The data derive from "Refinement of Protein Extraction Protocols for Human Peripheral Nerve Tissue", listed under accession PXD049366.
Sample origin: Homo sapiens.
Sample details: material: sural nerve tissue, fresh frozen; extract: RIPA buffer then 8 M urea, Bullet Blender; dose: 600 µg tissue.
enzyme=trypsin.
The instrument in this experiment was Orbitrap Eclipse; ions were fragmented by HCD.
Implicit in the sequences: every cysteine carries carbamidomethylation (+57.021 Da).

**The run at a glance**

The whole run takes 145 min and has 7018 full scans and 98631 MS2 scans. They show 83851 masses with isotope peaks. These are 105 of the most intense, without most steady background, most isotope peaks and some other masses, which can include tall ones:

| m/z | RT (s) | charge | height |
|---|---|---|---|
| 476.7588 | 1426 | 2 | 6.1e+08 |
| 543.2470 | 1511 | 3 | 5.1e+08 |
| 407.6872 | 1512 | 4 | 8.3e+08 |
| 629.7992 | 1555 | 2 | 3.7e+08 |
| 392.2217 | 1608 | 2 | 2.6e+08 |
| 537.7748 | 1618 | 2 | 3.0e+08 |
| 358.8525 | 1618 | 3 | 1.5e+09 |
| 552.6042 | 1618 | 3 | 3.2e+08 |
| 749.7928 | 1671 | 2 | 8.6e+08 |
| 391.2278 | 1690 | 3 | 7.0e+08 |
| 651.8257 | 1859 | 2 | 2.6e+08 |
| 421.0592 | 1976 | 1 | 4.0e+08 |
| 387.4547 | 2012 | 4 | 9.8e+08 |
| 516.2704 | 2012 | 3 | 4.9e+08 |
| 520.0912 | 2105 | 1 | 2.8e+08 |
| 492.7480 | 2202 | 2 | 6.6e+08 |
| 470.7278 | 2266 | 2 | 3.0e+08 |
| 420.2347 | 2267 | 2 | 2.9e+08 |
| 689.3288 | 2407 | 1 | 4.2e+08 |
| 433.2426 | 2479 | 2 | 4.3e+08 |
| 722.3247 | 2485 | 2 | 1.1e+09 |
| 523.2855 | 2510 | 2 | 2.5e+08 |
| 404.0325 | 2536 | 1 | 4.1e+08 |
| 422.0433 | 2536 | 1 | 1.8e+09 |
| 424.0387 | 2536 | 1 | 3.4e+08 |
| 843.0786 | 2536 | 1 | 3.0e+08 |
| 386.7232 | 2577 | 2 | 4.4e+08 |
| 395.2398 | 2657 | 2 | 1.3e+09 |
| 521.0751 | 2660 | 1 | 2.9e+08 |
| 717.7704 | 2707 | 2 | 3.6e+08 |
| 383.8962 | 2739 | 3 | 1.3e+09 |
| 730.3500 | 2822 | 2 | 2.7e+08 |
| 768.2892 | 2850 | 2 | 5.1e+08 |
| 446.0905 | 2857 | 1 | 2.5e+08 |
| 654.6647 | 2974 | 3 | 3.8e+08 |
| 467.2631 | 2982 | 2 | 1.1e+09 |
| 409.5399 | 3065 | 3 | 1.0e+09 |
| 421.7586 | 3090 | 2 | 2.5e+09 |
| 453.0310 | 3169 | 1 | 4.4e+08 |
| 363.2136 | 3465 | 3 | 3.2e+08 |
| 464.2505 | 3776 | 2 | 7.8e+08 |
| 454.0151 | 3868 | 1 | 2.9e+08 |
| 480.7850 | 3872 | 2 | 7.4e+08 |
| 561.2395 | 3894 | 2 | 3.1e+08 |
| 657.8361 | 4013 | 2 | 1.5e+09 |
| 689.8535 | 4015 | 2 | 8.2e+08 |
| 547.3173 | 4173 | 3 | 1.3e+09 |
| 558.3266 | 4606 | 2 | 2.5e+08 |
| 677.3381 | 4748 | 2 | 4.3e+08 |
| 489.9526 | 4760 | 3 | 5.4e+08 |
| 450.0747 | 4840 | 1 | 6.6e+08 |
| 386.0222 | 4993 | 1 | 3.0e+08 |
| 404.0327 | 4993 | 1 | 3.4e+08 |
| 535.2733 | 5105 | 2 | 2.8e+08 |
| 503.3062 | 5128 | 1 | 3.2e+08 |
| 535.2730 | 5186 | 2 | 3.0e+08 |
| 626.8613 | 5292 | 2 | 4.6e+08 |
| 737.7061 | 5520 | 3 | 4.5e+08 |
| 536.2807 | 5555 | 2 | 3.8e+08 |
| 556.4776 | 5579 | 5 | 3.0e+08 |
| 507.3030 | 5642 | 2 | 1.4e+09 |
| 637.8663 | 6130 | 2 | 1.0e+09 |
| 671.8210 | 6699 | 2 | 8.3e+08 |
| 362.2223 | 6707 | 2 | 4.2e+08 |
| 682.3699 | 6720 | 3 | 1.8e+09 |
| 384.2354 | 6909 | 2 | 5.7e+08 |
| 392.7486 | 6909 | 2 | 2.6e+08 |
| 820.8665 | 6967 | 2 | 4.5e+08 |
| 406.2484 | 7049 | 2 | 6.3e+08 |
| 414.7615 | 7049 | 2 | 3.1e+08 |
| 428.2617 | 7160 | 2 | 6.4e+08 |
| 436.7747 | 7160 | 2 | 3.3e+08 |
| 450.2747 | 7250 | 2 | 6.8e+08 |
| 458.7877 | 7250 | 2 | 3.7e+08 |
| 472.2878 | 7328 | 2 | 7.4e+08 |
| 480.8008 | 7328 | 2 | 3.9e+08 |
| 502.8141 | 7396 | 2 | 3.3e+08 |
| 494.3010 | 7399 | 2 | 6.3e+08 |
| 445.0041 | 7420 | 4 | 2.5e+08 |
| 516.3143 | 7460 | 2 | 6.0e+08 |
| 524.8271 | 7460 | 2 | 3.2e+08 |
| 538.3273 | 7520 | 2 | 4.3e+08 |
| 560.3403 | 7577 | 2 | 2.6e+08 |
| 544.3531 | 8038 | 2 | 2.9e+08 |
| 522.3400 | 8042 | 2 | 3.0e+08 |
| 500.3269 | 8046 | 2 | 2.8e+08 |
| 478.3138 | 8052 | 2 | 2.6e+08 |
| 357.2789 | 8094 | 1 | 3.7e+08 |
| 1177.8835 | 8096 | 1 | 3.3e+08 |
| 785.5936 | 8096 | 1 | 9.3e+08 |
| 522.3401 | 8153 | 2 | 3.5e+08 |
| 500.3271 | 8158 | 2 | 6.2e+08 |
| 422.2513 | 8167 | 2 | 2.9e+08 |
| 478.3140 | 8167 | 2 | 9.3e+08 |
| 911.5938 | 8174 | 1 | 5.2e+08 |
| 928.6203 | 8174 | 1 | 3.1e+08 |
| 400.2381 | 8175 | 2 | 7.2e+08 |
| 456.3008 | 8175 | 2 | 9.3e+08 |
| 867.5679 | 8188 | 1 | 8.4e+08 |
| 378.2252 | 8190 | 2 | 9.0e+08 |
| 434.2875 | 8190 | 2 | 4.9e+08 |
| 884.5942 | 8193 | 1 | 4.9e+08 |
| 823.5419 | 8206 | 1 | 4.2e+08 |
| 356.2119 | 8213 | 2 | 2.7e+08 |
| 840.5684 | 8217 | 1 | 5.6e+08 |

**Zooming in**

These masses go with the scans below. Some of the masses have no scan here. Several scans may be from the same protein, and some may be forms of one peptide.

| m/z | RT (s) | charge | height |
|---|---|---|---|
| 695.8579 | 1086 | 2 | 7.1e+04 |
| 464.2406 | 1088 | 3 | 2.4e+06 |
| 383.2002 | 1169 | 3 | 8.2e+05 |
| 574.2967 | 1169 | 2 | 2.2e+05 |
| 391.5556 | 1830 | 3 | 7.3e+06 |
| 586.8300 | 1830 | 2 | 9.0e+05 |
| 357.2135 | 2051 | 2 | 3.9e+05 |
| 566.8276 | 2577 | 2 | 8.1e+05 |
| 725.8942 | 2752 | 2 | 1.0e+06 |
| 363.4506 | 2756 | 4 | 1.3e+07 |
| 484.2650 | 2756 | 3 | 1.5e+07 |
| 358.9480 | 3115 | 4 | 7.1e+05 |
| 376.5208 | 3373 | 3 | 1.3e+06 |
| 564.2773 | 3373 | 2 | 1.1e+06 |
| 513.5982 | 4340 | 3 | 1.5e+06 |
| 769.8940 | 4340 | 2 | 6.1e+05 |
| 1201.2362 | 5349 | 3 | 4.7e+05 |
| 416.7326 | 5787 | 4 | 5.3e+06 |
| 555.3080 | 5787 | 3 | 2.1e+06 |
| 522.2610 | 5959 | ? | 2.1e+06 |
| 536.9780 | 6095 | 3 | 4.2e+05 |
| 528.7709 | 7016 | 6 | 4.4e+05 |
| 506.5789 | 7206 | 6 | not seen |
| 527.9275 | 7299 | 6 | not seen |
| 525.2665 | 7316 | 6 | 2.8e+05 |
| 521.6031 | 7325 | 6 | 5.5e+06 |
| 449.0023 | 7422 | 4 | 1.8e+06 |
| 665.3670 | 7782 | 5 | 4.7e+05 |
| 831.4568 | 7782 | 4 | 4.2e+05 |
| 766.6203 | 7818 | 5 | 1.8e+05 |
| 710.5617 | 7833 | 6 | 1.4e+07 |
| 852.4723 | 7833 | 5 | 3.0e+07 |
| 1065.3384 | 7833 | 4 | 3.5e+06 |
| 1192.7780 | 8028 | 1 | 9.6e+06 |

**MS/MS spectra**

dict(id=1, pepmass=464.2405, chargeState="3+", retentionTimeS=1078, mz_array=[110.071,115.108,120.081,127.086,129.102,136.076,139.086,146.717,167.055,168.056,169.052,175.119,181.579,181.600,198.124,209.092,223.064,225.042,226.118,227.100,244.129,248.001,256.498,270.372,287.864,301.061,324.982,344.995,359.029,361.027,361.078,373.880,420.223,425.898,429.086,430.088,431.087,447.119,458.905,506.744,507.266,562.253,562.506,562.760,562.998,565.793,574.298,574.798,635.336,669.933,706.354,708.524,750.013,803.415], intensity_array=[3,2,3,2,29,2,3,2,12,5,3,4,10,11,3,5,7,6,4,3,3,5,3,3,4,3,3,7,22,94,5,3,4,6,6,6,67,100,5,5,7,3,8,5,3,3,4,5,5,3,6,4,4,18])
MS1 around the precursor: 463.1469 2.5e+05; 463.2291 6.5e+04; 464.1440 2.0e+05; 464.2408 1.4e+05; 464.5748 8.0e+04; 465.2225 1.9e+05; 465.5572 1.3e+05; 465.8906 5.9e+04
Assignments: 120.081: imm F; 175.119: y1; 226.118: b2-H2O; 227.100: b2-NH3; 244.129: b2; 425.898: y11+++; 507.266: y4; 565.793: y10-NH3++; 574.298: y10++; 574.798: y10++ isotope; 635.336: y5; 706.354: y6; 803.415: y7
Putative IDs: {"DKESKPAQGQFR": "90%"}

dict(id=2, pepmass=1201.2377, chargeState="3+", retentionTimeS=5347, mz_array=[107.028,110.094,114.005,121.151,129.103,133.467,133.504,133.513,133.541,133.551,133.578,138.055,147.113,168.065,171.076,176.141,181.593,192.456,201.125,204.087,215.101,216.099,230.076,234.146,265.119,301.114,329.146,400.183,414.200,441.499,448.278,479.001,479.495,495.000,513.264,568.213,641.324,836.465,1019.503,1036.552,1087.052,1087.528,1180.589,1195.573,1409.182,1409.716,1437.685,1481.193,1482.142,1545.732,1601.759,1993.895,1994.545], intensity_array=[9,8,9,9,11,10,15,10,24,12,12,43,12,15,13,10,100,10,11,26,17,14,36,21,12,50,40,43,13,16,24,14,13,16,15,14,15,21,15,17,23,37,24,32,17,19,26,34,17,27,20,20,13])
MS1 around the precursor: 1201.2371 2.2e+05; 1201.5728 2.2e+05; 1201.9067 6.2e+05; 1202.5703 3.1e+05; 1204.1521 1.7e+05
Assignments: no assignments
Putative IDs: unknown

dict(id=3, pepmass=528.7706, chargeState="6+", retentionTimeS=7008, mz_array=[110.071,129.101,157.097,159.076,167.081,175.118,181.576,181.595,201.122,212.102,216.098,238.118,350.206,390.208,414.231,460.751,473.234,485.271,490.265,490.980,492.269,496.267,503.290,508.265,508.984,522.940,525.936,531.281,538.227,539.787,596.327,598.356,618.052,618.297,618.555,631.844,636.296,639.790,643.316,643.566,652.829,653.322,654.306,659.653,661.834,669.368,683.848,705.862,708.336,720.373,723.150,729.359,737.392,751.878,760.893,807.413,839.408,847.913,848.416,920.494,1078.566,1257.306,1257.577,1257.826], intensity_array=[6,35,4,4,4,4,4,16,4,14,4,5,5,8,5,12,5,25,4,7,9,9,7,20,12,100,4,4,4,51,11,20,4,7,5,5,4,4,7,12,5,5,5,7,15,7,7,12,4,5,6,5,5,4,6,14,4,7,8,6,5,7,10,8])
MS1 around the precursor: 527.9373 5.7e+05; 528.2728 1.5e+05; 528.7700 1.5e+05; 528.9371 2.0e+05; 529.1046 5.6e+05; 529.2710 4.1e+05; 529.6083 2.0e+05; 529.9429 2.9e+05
Assignments: no assignments
Putative IDs: unknown

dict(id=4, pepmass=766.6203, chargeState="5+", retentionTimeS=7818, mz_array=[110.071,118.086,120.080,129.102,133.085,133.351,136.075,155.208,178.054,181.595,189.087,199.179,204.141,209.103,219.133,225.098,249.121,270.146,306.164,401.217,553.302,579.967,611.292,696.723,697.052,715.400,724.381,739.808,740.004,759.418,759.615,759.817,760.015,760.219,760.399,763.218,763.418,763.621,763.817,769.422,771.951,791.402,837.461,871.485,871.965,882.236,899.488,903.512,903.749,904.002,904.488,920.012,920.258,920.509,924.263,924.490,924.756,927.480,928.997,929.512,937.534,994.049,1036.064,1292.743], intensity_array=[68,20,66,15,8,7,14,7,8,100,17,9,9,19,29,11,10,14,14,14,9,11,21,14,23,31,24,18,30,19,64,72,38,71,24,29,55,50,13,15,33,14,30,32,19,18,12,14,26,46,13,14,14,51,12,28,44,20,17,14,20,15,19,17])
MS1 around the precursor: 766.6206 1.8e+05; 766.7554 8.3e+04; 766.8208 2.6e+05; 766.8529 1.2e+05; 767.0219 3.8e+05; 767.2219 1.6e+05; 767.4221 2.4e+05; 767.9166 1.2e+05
Assignments: 110.071: imm H; 118.086: y1; 120.080: imm F; 199.179: a2; 219.133: y2; 270.146: int(TPA); 306.164: y3; 611.292: b5; 696.723: b19+++; 697.052: b19+++ isotope; 715.400: b13++; 724.381: b6; 763.218: precursor-NH3^5; 763.418: precursor-NH3^5 isotope; 763.621: precursor-NH3^5 2nd isotope; 763.817: precursor-NH3^5 3rd isotope; 771.951: b14++; 837.461: b7; 871.485: y17++; 920.509: b17++; 994.049: b18++; 1292.743: b12
Putative IDs: {"LLSHCLLVTLAAHLPAEFTPAVHASLDKFLASVSTV": "90%"}

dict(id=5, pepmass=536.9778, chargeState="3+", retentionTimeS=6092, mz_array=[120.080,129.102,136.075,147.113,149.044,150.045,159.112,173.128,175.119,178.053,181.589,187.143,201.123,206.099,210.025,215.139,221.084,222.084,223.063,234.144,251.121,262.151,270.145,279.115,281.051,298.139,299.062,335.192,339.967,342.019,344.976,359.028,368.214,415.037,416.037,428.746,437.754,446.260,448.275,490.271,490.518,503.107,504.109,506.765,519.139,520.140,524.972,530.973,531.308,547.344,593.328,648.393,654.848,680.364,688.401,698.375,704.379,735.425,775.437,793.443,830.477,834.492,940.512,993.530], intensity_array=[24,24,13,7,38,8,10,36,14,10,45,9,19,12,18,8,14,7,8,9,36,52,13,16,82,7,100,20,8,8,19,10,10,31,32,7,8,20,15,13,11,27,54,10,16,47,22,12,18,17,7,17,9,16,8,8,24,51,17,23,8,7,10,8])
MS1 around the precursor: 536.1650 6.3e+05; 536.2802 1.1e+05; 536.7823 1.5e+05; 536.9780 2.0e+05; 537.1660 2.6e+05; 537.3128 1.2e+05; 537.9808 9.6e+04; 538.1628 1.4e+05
Assignments: 120.080: imm F; 129.102: y1-H2O; 147.113: y1; 201.123: a2; 234.144: y2; 335.192: y3; 368.214: y7++; 428.746: b8-H2O++; 437.754: b8++; 448.275: y4; 530.973: precursor-H2O+++; 531.308: precursor-H2O+++ isotope; 547.344: y5; 648.393: y6; 688.401: b6; 735.425: y7; 775.437: b7; 834.492: y8
Putative IDs: {"LDKFLASVSTVLTSK": "99%"}

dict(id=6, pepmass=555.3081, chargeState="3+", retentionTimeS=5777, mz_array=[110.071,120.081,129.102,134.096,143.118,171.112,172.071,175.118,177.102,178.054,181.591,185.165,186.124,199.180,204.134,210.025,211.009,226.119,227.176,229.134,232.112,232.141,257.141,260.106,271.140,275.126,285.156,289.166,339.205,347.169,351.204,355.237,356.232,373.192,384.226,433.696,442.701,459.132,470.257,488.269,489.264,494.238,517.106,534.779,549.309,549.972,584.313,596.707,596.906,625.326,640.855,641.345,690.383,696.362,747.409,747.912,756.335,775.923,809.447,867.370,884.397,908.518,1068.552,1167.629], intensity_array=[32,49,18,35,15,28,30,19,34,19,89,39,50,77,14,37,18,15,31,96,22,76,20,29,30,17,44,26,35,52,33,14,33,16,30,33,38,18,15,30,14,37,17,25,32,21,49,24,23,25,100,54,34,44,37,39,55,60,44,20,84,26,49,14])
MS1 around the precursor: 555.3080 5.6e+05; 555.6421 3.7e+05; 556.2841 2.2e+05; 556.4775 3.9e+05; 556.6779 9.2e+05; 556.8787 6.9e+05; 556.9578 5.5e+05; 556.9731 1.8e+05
Assignments: 110.071: imm H; 120.081: imm F; 129.102: y1-H2O; 143.118: a2; 171.112: b2; 186.124: y2-H2O; 204.134: y2; 271.140: int(GNV); 285.156: b3; 351.204: y3; 356.232: a4; 373.192: int(LVC); 384.226: b4; 470.257: y4-H2O; 488.269: y4; 534.779: y9++; 549.309: precursor-H2O+++; 584.313: y10++; 625.326: y5; 640.855: y11++; 690.383: y12++; 696.362: y6; 747.409: y13++; 747.912: y13++ isotope; 775.923: y14++; 809.447: y7; 908.518: y8; 1068.552: y9; 1167.629: y10
Putative IDs: {"LGNVLVCVLAHHFGK": "99%"}

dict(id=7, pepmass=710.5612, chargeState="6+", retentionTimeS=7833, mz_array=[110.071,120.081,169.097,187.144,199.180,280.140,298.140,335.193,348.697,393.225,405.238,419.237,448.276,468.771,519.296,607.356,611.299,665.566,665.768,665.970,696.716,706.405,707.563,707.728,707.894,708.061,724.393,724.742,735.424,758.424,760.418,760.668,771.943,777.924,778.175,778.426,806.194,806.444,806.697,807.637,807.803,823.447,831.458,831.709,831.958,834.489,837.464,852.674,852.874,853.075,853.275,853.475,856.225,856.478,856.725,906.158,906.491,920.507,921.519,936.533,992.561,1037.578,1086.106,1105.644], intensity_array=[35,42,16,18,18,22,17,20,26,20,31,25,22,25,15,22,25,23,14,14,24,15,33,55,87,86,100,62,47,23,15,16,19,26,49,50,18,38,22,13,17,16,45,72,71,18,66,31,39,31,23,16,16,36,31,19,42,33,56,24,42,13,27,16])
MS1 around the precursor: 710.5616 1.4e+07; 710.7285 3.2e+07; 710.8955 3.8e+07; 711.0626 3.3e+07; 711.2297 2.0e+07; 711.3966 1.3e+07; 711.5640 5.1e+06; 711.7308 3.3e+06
Compared with scan 4, this peptide measures about 429.26 Da heavier. The peaks in common include that scan's b5, b7, b14++, b17++ and b19+++. Moved by the same mass, divided by the ion's charge: scan 4's y3 to 735.424 (y7 here), y17++ to 1086.106 (y21++ here).
Assignments: 110.071: imm H; 120.081: imm F; 169.097: int(PA); 199.180: a2; 280.140: int(AAH); 298.140: int(PAE); 335.193: y3; 393.225: int(LAAH); 419.237: b7++; 448.276: y4; 468.771: b8++; 519.296: b9++; 611.299: b5; 696.716: b19+++; 707.563: precursor-H2O^6; 707.728: precursor-NH3^6; 707.894: precursor-NH3^6 isotope; 708.061: precursor-NH3^6 2nd isotope; 735.424: y7; 771.943: b14++; 831.458: b23+++; 834.489: y8; 837.464: b7; 906.158: y26+++; 906.491: y26+++ isotope; 920.507: b17++; 921.519: y9; 936.533: b8; 992.561: y10; 1037.578: b9; 1086.106: y21++; 1105.644: y11
Putative IDs: {"LLSHCLLVTLAAHLPAEFTPAVHASLDKFLASVSTVLTSK": "90%"}

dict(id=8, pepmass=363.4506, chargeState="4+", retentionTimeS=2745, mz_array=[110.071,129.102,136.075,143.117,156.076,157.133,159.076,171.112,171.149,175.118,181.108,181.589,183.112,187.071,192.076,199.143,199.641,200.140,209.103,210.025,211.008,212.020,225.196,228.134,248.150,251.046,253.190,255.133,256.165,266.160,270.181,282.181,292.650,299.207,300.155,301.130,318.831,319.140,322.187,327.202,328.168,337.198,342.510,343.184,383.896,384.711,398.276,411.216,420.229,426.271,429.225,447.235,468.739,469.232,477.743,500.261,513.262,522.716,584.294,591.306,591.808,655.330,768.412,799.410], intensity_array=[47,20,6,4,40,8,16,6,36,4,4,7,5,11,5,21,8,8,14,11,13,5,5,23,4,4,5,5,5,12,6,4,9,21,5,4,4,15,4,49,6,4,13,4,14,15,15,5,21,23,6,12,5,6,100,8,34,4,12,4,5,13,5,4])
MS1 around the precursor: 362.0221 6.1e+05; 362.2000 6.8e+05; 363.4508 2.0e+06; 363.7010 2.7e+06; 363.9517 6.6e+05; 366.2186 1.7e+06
Assignments: 110.071: imm H; 136.075: imm Y; 143.117: int(VA-CO); 156.076: y1; 159.076: int(AN(+0.98)-CO); 171.112: int(VA); 171.149: a2; 181.108: int(AH-CO); 187.071: int(AN(+0.98)); 199.143: b2; 209.103: int(AH); 228.134: int(VAG); 256.165: int(ALA); 266.160: int(HK); 270.181: b3; 292.650: y4++; 299.207: a4; 300.155: int(N(+0.98)AL); 301.130: y2-H2O; 318.831: y8+++; 319.140: y2; 322.187: int(LAH); 327.202: b4; 328.168: y5++; 337.198: int(AHK); 342.510: y9+++; 384.711: y6++; 398.276: a5; 420.229: y7++; 426.271: b5; 429.225: y3-H2O; 447.235: y3; 469.232: y8-NH3++; 477.743: y8++; 500.261: int(AHKY); 513.262: y9++; 584.294: y4; 591.306: y11++; 591.808: y11++ isotope; 655.330: y5; 768.412: y6
Putative IDs: {"VVAGVAN(+0.98)ALAHKYH": "99%"}

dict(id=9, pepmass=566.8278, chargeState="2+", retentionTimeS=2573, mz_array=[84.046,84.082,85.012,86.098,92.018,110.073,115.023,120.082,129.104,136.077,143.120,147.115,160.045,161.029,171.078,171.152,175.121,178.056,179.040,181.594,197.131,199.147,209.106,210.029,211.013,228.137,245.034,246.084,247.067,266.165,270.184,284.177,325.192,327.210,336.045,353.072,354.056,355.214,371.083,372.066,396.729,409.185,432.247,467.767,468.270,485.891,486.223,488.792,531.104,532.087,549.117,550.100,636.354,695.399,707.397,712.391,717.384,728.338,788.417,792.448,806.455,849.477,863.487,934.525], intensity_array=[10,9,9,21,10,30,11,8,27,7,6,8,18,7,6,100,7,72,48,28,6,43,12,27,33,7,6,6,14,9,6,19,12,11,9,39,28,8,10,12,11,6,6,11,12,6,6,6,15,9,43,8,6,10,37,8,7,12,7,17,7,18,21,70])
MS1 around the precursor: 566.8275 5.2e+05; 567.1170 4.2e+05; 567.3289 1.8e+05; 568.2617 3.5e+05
Relative to scan 8, this peptide measures about 318.13 Da lighter. Shared peaks include that scan's b2, b3 and b4. Shifted by that mass, divided by the ion's charge: that scan's y11++ to 432.247 (y9++ here).
Assignments: 84.082: imm K-NH3; 86.098: imm L/I; 110.073: imm H; 129.104: y1-H2O; 147.115: y1; 171.152: a2; 199.147: b2; 228.137: int(VAG); 266.165: y2-H2O; 270.184: b3; 284.177: y2; 327.210: b4; 355.214: y3; 432.247: y9++; 467.767: y10++; 468.270: y10++ isotope; 636.354: y6; 707.397: y7; 806.455: y8; 863.487: y9; 934.525: y10
Putative IDs: {"VVAGVAN(-17.03)ALAHK": "70%"}

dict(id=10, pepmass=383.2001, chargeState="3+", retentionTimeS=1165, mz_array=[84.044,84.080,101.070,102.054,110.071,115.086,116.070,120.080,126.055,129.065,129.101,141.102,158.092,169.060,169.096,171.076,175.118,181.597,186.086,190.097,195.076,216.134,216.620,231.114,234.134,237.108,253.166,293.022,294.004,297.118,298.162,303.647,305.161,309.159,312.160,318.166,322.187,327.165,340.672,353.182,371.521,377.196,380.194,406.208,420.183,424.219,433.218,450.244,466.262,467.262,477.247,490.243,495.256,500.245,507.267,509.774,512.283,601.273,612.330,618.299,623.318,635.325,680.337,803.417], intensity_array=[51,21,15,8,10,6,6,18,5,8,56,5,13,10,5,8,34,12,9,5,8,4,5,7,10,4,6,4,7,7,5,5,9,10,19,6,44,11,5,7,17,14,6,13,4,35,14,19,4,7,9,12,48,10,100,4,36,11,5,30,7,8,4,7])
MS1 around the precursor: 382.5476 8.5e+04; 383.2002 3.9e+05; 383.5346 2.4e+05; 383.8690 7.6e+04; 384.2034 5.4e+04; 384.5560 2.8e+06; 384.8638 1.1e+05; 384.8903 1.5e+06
Relative to scan 1, the neutral mass is about 243.12 Da lighter. Recurring here: that scan's y1, y4, y5 and y7.
Assignments: 84.044: imm E-H2O; 84.080: imm K-NH3; 101.070: imm Q; 102.054: a1; 120.080: imm F; 141.102: int(PA-CO); 158.092: y1-NH3; 169.096: int(PA); 175.118: y1; 186.086: int(QG); 216.134: int(SK); 305.161: y2-NH3; 312.160: b6-H2O++; 318.166: y5++; 322.187: y2; 327.165: b3-H2O; 340.672: b7-H2O++; 377.196: precursor-H2O+++; 424.219: b4-H2O; 433.218: y3-NH3; 450.244: y3; 466.262: y8++; 490.243: y4-NH3; 495.256: b5-H2O; 507.267: y4; 509.774: y9++; 618.299: y5-NH3; 623.318: b6-H2O; 635.325: y5; 680.337: b7-H2O; 803.417: y7
Putative IDs: {"ESKPAQGQFR": "99%"}

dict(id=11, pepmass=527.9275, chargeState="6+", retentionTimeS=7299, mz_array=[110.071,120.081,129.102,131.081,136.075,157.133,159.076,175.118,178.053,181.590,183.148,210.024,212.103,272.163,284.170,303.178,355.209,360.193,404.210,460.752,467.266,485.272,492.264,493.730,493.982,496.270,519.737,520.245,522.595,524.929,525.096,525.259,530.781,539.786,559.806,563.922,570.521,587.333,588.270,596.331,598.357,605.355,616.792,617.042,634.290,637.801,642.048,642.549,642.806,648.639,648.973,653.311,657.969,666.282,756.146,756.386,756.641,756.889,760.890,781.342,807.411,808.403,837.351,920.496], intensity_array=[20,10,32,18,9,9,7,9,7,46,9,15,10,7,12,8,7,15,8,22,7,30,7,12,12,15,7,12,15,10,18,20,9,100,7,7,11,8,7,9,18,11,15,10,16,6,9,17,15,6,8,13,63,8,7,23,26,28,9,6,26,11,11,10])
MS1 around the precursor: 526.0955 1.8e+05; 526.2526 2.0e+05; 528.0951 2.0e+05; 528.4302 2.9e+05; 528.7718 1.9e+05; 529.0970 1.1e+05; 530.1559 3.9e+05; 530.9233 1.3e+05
Assignments: 110.071: imm H; 129.102: y1-H2O; 131.081: int(SA-CO); 159.076: int(SA); 212.103: int(PN); 272.163: int(ALS); 284.170: y2; 303.178: y5++; 355.209: y3; 360.193: y10+++; 404.210: y7++; 460.752: y8++; 467.266: b5-H2O; 485.272: b5; 492.264: y4; 496.270: y9++; 520.245: b15+++; 524.929: precursor-H2O^6; 525.096: precursor-NH3^6; 525.259: precursor-NH3^6 isotope; 530.781: y10-H2O++; 539.786: y10++; 563.922: b16+++; 596.331: b12++; 598.357: b6; 605.355: y5; 634.290: b18+++; 657.969: b19+++; 807.411: y7; 920.496: y8
Putative IDs: {"KVADALTNAVAHVDDMPNALSALSDLHAHK and a calcium ion in place of two protons (+37.947 Da), position not fixed by the fragments": "90%"}

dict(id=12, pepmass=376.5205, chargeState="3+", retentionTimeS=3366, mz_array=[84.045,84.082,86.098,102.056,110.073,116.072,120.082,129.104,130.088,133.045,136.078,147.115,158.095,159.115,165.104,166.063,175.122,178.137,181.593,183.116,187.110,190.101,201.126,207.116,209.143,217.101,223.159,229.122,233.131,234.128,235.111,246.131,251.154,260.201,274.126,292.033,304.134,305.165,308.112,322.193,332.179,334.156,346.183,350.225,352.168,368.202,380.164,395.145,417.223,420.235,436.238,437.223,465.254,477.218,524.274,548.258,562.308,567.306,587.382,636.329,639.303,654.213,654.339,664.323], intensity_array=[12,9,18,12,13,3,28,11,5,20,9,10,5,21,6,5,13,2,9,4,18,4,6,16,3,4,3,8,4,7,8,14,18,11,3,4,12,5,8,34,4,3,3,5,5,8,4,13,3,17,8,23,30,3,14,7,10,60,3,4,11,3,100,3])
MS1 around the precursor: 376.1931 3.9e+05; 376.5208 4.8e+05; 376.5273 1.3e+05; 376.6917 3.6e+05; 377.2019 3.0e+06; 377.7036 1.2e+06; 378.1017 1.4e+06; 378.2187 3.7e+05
Assignments: 84.045: imm E-H2O; 86.098: imm L/I; 102.056: imm E; 110.073: imm H; 120.082: imm F; 158.095: y1-NH3; 175.122: y1; 223.159: a2; 233.131: b4++; 251.154: b2; 305.165: y2-NH3; 322.193: y2; 346.183: b6++; 350.225: b3; 352.168: int(HVD); 437.223: y3; 465.254: b4; 548.258: y4-H2O; 562.308: b5
Putative IDs: {"LHVDPEN(+0.98)FR": "98%"}

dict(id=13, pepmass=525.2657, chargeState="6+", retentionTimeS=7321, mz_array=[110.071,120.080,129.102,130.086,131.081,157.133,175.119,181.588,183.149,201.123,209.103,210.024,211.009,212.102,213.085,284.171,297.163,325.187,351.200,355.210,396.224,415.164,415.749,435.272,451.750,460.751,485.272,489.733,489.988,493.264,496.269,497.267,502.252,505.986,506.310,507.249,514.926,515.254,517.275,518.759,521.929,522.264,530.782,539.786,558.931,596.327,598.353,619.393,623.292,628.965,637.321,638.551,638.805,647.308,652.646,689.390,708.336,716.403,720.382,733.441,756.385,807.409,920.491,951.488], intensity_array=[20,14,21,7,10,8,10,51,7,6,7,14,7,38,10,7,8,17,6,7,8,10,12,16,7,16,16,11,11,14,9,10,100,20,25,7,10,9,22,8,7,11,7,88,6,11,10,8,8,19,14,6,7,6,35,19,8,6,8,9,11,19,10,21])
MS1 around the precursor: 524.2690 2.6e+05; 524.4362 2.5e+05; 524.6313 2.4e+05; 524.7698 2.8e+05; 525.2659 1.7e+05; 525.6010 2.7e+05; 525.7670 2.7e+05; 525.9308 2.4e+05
Assignments: 110.071: imm H; 129.102: y1-H2O; 130.086: y1-NH3; 284.171: y2; 355.210: y3; 396.224: b4-H2O; 451.750: y8-H2O++; 460.751: y8++; 485.272: b5; 496.269: y9++; 514.926: b15+++; 522.264: precursor-H2O^6; 530.782: y10-H2O++; 539.786: y10++; 596.327: b12++; 598.353: b6; 628.965: b18+++; 652.646: b19+++; 720.382: y6; 807.409: y7; 920.491: y8
Putative IDs: {"KVADALTNAVAHVDDMPNALSALSDLHAHK with a sodium ion in place of a proton (+21.982 Da); the site is not settled": "40%"}

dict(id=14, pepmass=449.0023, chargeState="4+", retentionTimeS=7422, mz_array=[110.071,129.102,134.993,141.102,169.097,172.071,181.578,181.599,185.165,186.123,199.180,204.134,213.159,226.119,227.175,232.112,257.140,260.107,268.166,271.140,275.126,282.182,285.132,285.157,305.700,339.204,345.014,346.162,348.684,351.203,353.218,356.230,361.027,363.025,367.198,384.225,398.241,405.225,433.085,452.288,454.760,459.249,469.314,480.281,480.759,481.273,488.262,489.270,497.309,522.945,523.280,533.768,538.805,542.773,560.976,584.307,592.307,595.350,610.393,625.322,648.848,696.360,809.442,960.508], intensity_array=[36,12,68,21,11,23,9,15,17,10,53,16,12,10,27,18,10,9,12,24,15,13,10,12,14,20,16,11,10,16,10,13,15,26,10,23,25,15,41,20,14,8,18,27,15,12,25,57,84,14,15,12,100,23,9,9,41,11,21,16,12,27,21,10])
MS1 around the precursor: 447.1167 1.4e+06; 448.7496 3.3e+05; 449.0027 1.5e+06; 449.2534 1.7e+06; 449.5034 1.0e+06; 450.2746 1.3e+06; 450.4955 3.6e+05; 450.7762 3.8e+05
Assignments: no assignments
Putative IDs: no reliable match

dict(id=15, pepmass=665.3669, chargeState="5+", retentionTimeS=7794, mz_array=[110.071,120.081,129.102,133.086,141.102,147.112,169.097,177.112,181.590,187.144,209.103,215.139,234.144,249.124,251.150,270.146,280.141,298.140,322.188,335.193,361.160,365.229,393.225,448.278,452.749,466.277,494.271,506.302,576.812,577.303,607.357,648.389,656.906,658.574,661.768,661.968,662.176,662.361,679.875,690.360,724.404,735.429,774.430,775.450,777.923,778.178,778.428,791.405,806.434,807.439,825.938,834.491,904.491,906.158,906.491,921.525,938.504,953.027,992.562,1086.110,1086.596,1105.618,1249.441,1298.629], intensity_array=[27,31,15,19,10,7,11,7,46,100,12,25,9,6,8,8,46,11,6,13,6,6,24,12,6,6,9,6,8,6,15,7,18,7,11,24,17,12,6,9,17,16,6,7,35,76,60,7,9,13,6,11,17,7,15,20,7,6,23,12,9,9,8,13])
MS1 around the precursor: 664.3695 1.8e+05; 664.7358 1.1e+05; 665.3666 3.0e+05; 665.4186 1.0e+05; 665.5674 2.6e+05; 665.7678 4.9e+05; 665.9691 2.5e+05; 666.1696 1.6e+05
Compared with scan 7, this peptide measures about 935.53 Da lighter. The peaks in common include that scan's y3, y4, y7, y8, y9, y10, y21++ and y26+++. Shifted by that mass, divided by the ion's charge: that scan's b17++ to 452.749 (b9++ here).
Assignments: 110.071: imm H; 120.081: imm F; 129.102: y1-H2O; 141.102: int(PA-CO); 147.112: y1; 169.097: int(PA); 187.144: a2; 209.103: int(AH); 215.139: b2; 234.144: y2; 249.124: int(FT); 251.150: int(HL); 270.146: int(TPA); 280.141: int(AAH); 298.140: int(PAE); 322.188: int(AHL); 335.193: y3; 393.225: int(LAAH); 448.278: y4; 452.749: b9++; 466.277: a5; 494.271: b5; 576.812: b11++; 607.357: b6; 648.389: y6; 661.768: precursor-H2O^5; 661.968: precursor-NH3^5; 724.404: y21+++; 735.429: y7; 775.450: b8; 834.491: y8; 904.491: b9; 906.158: y26+++; 906.491: y26+++ isotope; 921.525: y9; 992.562: y10; 1086.110: y21++
Putative IDs: {"TLAAHLPAEFTPAVHASLDKFLASVSTVLTSK": "90%"}

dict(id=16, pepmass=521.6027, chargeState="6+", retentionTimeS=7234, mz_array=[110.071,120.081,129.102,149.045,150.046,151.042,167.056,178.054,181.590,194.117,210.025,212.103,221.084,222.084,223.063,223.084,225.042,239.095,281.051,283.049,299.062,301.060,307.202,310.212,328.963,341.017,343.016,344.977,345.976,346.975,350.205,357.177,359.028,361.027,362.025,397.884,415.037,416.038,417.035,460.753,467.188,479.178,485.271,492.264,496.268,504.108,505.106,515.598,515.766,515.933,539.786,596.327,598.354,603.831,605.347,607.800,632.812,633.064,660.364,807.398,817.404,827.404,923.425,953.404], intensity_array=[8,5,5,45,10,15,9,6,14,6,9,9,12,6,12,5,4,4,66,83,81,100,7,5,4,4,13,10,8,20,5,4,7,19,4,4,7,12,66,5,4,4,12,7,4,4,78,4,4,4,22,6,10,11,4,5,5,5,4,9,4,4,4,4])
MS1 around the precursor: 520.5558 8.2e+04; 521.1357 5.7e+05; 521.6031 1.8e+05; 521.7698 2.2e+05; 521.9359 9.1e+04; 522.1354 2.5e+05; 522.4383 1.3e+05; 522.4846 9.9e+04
Relative to scan 11, the neutral mass is about 37.95 Da lighter. The peaks in common include that scan's b6, b12++, y4, y5, y7, y8++, y9++ and y10++.
Assignments: 110.071: imm H; 129.102: y1-H2O; 350.205: b7++; 397.884: b12+++; 460.753: y8++; 485.271: b5; 492.264: y4; 496.268: y9++; 539.786: y10++; 596.327: b12++; 598.354: b6; 605.347: y5; 807.398: y7; 817.404: b16-H2O++
Putative IDs: {"KVADALTNAVAHVDDMPNALSALSDLHAHK": "90%"}

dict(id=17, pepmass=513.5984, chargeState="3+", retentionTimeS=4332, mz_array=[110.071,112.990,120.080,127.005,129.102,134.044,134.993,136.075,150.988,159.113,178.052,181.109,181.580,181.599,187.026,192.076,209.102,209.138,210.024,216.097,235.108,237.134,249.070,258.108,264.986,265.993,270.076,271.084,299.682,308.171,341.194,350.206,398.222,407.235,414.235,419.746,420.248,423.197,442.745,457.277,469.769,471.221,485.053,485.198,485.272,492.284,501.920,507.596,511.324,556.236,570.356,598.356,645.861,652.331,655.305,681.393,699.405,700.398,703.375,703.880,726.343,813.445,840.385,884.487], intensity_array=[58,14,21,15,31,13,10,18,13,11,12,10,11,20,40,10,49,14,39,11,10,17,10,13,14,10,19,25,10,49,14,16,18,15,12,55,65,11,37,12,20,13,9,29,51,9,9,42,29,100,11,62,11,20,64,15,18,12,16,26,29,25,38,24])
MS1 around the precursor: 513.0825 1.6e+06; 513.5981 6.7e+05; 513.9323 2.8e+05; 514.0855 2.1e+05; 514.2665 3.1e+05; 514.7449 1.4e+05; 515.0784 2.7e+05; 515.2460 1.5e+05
Compared with scan 16, this peptide measures about 1585.80 Da lighter. The peaks in common include scan 16's b5, b6 and b7++.
Assignments: 110.071: imm H; 134.044: y1; 181.109: int(AH-CO); 209.102: int(AH); 209.138: int(HV-CO); 216.097: int(TN); 237.134: int(HV); 249.070: y2; 258.108: int(ADA); 299.682: b6++; 308.171: int(VAH); 350.206: b7++; 398.222: b8-H2O++; 414.235: b4; 423.197: int(AHVD); 442.745: b9++; 457.277: a5; 471.221: y9++; 485.198: y4; 485.272: b5; 492.284: b10++; 507.596: precursor-H2O+++; 556.236: y5; 598.356: b6; 645.861: b13++; 655.305: y6; 681.393: b7-H2O; 699.405: b7; 703.375: b14++; 703.880: b14++ isotope; 726.343: y7; 813.445: b8; 840.385: y8; 884.487: b9
Putative IDs: {"KVADALTNAVAHVDD": "99%"}

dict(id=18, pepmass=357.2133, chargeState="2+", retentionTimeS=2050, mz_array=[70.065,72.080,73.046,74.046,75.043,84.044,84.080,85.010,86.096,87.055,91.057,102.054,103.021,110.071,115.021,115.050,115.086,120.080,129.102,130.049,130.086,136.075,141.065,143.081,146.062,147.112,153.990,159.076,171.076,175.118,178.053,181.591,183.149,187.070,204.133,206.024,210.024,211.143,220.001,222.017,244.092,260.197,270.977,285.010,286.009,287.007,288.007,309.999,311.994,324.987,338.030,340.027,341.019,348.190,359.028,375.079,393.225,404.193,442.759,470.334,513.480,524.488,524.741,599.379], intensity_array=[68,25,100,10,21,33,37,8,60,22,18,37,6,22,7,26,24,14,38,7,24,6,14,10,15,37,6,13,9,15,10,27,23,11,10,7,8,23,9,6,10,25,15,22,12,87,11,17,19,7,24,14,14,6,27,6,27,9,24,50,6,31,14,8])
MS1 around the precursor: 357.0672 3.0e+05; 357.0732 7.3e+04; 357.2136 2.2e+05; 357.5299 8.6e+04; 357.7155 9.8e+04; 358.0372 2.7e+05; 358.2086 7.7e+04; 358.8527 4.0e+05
Assignments: 70.065: imm P; 84.044: imm E-H2O; 84.080: imm K-NH3; 86.096: imm L/I; 87.055: a2; 102.054: imm E; 115.050: b2; 129.102: y1-H2O; 130.086: y1-NH3; 147.112: y1; 244.092: b3; 260.197: y2; 470.334: y4; 599.379: y5
Putative IDs: {"GGEPLLK": "85%"}

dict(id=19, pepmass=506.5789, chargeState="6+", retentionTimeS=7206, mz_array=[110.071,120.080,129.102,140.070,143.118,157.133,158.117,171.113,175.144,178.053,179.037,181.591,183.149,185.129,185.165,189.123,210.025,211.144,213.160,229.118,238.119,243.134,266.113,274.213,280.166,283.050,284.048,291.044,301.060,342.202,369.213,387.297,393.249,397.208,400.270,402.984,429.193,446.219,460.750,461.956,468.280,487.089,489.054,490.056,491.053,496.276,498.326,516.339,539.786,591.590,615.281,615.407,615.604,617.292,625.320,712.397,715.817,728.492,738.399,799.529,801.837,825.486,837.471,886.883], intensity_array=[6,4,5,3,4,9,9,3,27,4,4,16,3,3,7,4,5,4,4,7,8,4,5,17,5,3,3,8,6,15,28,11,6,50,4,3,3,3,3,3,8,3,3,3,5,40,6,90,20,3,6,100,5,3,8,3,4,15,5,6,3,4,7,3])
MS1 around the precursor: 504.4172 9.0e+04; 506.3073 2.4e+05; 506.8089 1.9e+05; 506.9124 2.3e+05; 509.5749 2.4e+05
Assignments: no assignments
Putative IDs: unidentified

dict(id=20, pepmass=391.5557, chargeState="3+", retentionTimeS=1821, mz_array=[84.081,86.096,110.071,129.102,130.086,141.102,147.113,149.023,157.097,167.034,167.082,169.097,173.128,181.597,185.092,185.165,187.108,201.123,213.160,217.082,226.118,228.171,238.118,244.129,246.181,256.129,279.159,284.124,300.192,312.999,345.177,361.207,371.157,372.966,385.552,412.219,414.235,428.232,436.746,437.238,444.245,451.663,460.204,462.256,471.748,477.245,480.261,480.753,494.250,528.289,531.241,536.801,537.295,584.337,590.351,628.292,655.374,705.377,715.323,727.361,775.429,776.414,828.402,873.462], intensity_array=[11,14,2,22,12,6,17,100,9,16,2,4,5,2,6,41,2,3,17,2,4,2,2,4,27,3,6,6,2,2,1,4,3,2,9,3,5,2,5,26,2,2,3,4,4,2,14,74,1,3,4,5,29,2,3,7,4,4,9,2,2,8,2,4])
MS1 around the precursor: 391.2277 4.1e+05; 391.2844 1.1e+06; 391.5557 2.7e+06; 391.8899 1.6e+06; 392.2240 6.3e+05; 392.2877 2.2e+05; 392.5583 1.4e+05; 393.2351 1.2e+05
Assignments: 84.081: imm K-NH3; 86.096: imm L/I; 129.102: y1-H2O; 130.086: y1-NH3; 141.102: int(PA-CO); 147.113: y1; 157.097: int(SP-CO); 167.082: int(SP-H2O); 169.097: int(PA); 173.128: int(LS-CO); 185.092: int(SP); 185.165: a2; 201.123: int(LS); 213.160: b2; 217.082: int(TN(+0.98)); 228.171: y2-H2O; 238.118: int(SPA-H2O); 244.129: int(DK); 246.181: y2; 256.129: int(SPA); 284.124: int(PAD); 300.192: b3; 345.177: int(DKT); 361.207: y3; 371.157: int(SPAD); 385.552: precursor-H2O+++; 412.219: int(PADK); 428.232: y8-H2O++; 437.238: y8++; 444.245: y4-H2O; 460.204: int(DKTN(+0.98)); 462.256: y4; 471.748: y9-H2O++; 480.753: y9++; 528.289: y10-H2O++; 537.295: y10++; 590.351: y5; 628.292: int(PADKTN(+0.98)); 705.377: y6; 776.414: y7; 873.462: y8
Putative IDs: {"VLSPADKTN(+0.98)VK": "99%"}

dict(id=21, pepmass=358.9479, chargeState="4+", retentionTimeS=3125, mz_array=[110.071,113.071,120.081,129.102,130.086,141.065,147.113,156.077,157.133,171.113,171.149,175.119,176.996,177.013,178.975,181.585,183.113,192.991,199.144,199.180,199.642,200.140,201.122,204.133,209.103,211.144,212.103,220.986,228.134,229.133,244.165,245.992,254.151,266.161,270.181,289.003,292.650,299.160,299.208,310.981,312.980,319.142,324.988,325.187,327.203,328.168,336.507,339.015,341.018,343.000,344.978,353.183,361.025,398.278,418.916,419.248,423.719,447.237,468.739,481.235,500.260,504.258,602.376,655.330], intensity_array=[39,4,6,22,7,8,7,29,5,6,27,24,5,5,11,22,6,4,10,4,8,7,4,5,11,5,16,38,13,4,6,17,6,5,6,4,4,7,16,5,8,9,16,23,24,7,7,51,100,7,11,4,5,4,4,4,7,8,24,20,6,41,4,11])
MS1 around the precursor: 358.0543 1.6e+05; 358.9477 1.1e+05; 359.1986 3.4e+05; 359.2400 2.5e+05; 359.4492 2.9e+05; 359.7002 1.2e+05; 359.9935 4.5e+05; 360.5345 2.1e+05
Compared with scan 8, the neutral mass is about 18.01 Da lighter. Shared peaks include scan 8's b3, b4, y1, y2, y3, y4++, y5 and y5++. Shifted by that mass, divided by the ion's charge: that scan's y8++ to 468.739, y9++ to 504.258, y9+++ to 336.507.
Assignments: 110.071: imm H; 156.077: y1; 171.149: a2; 199.144: b2; 228.134: int(VAG); 270.181: b3; 292.650: y4++; 299.208: a4; 319.142: y2; 327.203: b4; 328.168: y5++; 336.507: y9+++; 353.183: int(AN(-17.03)AL); 447.237: y3; 468.739: y8++; 500.260: int(AHKY); 504.258: y9++; 655.330: y5
Putative IDs: {"VVAGVAN(-17.03)ALAHKYH": "70%"}

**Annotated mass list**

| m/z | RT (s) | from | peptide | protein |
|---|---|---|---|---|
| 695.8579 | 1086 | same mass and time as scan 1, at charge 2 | DKESKPAQGQFR | COL14A1 |
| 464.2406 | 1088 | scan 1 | DKESKPAQGQFR | COL14A1 |
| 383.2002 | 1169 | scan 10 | ESKPAQGQFR | COL14A1 |
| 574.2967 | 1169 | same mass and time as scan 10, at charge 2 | ESKPAQGQFR | COL14A1 |
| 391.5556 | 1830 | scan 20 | VLSPADKTN(+0.98)VK | HBA1 (or a close relative) |
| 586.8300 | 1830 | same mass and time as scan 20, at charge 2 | VLSPADKTN(+0.98)VK | HBA1 (or a close relative) |
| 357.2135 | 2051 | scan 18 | GGEPLLK | MME |
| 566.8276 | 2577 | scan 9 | VVAGVAN(-17.03)ALAHK (uncertain) | HBB (or a close relative), if the peptide is right |
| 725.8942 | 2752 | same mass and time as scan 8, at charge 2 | VVAGVAN(+0.98)ALAHKYH | HBB (or a close relative) |
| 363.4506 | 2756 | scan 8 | VVAGVAN(+0.98)ALAHKYH | HBB (or a close relative) |
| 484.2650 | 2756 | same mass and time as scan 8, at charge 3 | VVAGVAN(+0.98)ALAHKYH | HBB (or a close relative) |
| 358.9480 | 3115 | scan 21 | VVAGVAN(-17.03)ALAHKYH (uncertain) | HBB (or a close relative), if the peptide is right |
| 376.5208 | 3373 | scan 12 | LHVDPEN(+0.98)FR | HBB (or a close relative) |
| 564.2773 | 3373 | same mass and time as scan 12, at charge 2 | LHVDPEN(+0.98)FR | HBB (or a close relative) |
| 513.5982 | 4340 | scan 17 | KVADALTNAVAHVDD | HBA1 (or a close relative) |
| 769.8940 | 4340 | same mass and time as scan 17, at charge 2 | KVADALTNAVAHVDD | HBA1 (or a close relative) |
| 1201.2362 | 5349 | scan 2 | no label | - |
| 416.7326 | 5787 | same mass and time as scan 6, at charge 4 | LGNVLVCVLAHHFGK | HBB (or a close relative) |
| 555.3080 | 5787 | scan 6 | LGNVLVCVLAHHFGK | HBB (or a close relative) |
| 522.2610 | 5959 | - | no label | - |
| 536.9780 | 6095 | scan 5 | LDKFLASVSTVLTSK | HBA1 (or a close relative) |
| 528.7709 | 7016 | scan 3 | no label | - |
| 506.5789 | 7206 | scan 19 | no label | - |
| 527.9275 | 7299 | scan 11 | KVADALTNAVAHVDDMPNALSALSDLHAHK and a calcium ion in place of two protons (+37.947 Da), position not fixed by the fragments | HBA1 (or a close relative) |
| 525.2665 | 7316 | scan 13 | KVADALTNAVAHVDDMPNALSALSDLHAHK with a sodium ion in place of a proton (+21.982 Da); the site is not settled (only a guess) | HBA1 (or a close relative), if the peptide is right |
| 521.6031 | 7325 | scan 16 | KVADALTNAVAHVDDMPNALSALSDLHAHK | HBA1 (or a close relative) |
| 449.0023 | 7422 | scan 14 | no label | - |
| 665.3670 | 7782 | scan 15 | TLAAHLPAEFTPAVHASLDKFLASVSTVLTSK | HBA1 (or a close relative) |
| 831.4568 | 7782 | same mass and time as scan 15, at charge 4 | TLAAHLPAEFTPAVHASLDKFLASVSTVLTSK | HBA1 (or a close relative) |
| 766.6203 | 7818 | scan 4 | LLSHCLLVTLAAHLPAEFTPAVHASLDKFLASVSTV | HBA1 (or a close relative) |
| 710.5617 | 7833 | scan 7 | LLSHCLLVTLAAHLPAEFTPAVHASLDKFLASVSTVLTSK | HBA1 (or a close relative) |
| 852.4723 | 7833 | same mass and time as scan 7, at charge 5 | LLSHCLLVTLAAHLPAEFTPAVHASLDKFLASVSTVLTSK | HBA1 (or a close relative) |
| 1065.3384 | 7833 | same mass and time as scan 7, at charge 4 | LLSHCLLVTLAAHLPAEFTPAVHASLDKFLASVSTVLTSK | HBA1 (or a close relative) |
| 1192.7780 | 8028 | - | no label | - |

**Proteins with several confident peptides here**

- Scans 1 and 10: 2 peptides of Collagen alpha-1(XIV) chain (COL14A1, Q05707). These scans cover residues 105-116 of its 1796 residues.
- Scans 4, 5, 7, 11, 15, 16, 17 and 20: 7 peptides of Hemoglobin subunit alpha (HBA1, P69905). These scans cover residues 2-12, 62-91 and 101-140 of its 142 residues. Scan 13 may belong here too.
- Scans 6, 8 and 12: 3 peptides of Hemoglobin subunit beta (HBB, P68871). These scans cover residues 97-105, 107-121 and 134-147 of its 147 residues. 2 of the peptides could also come from a close relative. Scans 9 and 21 may belong here too.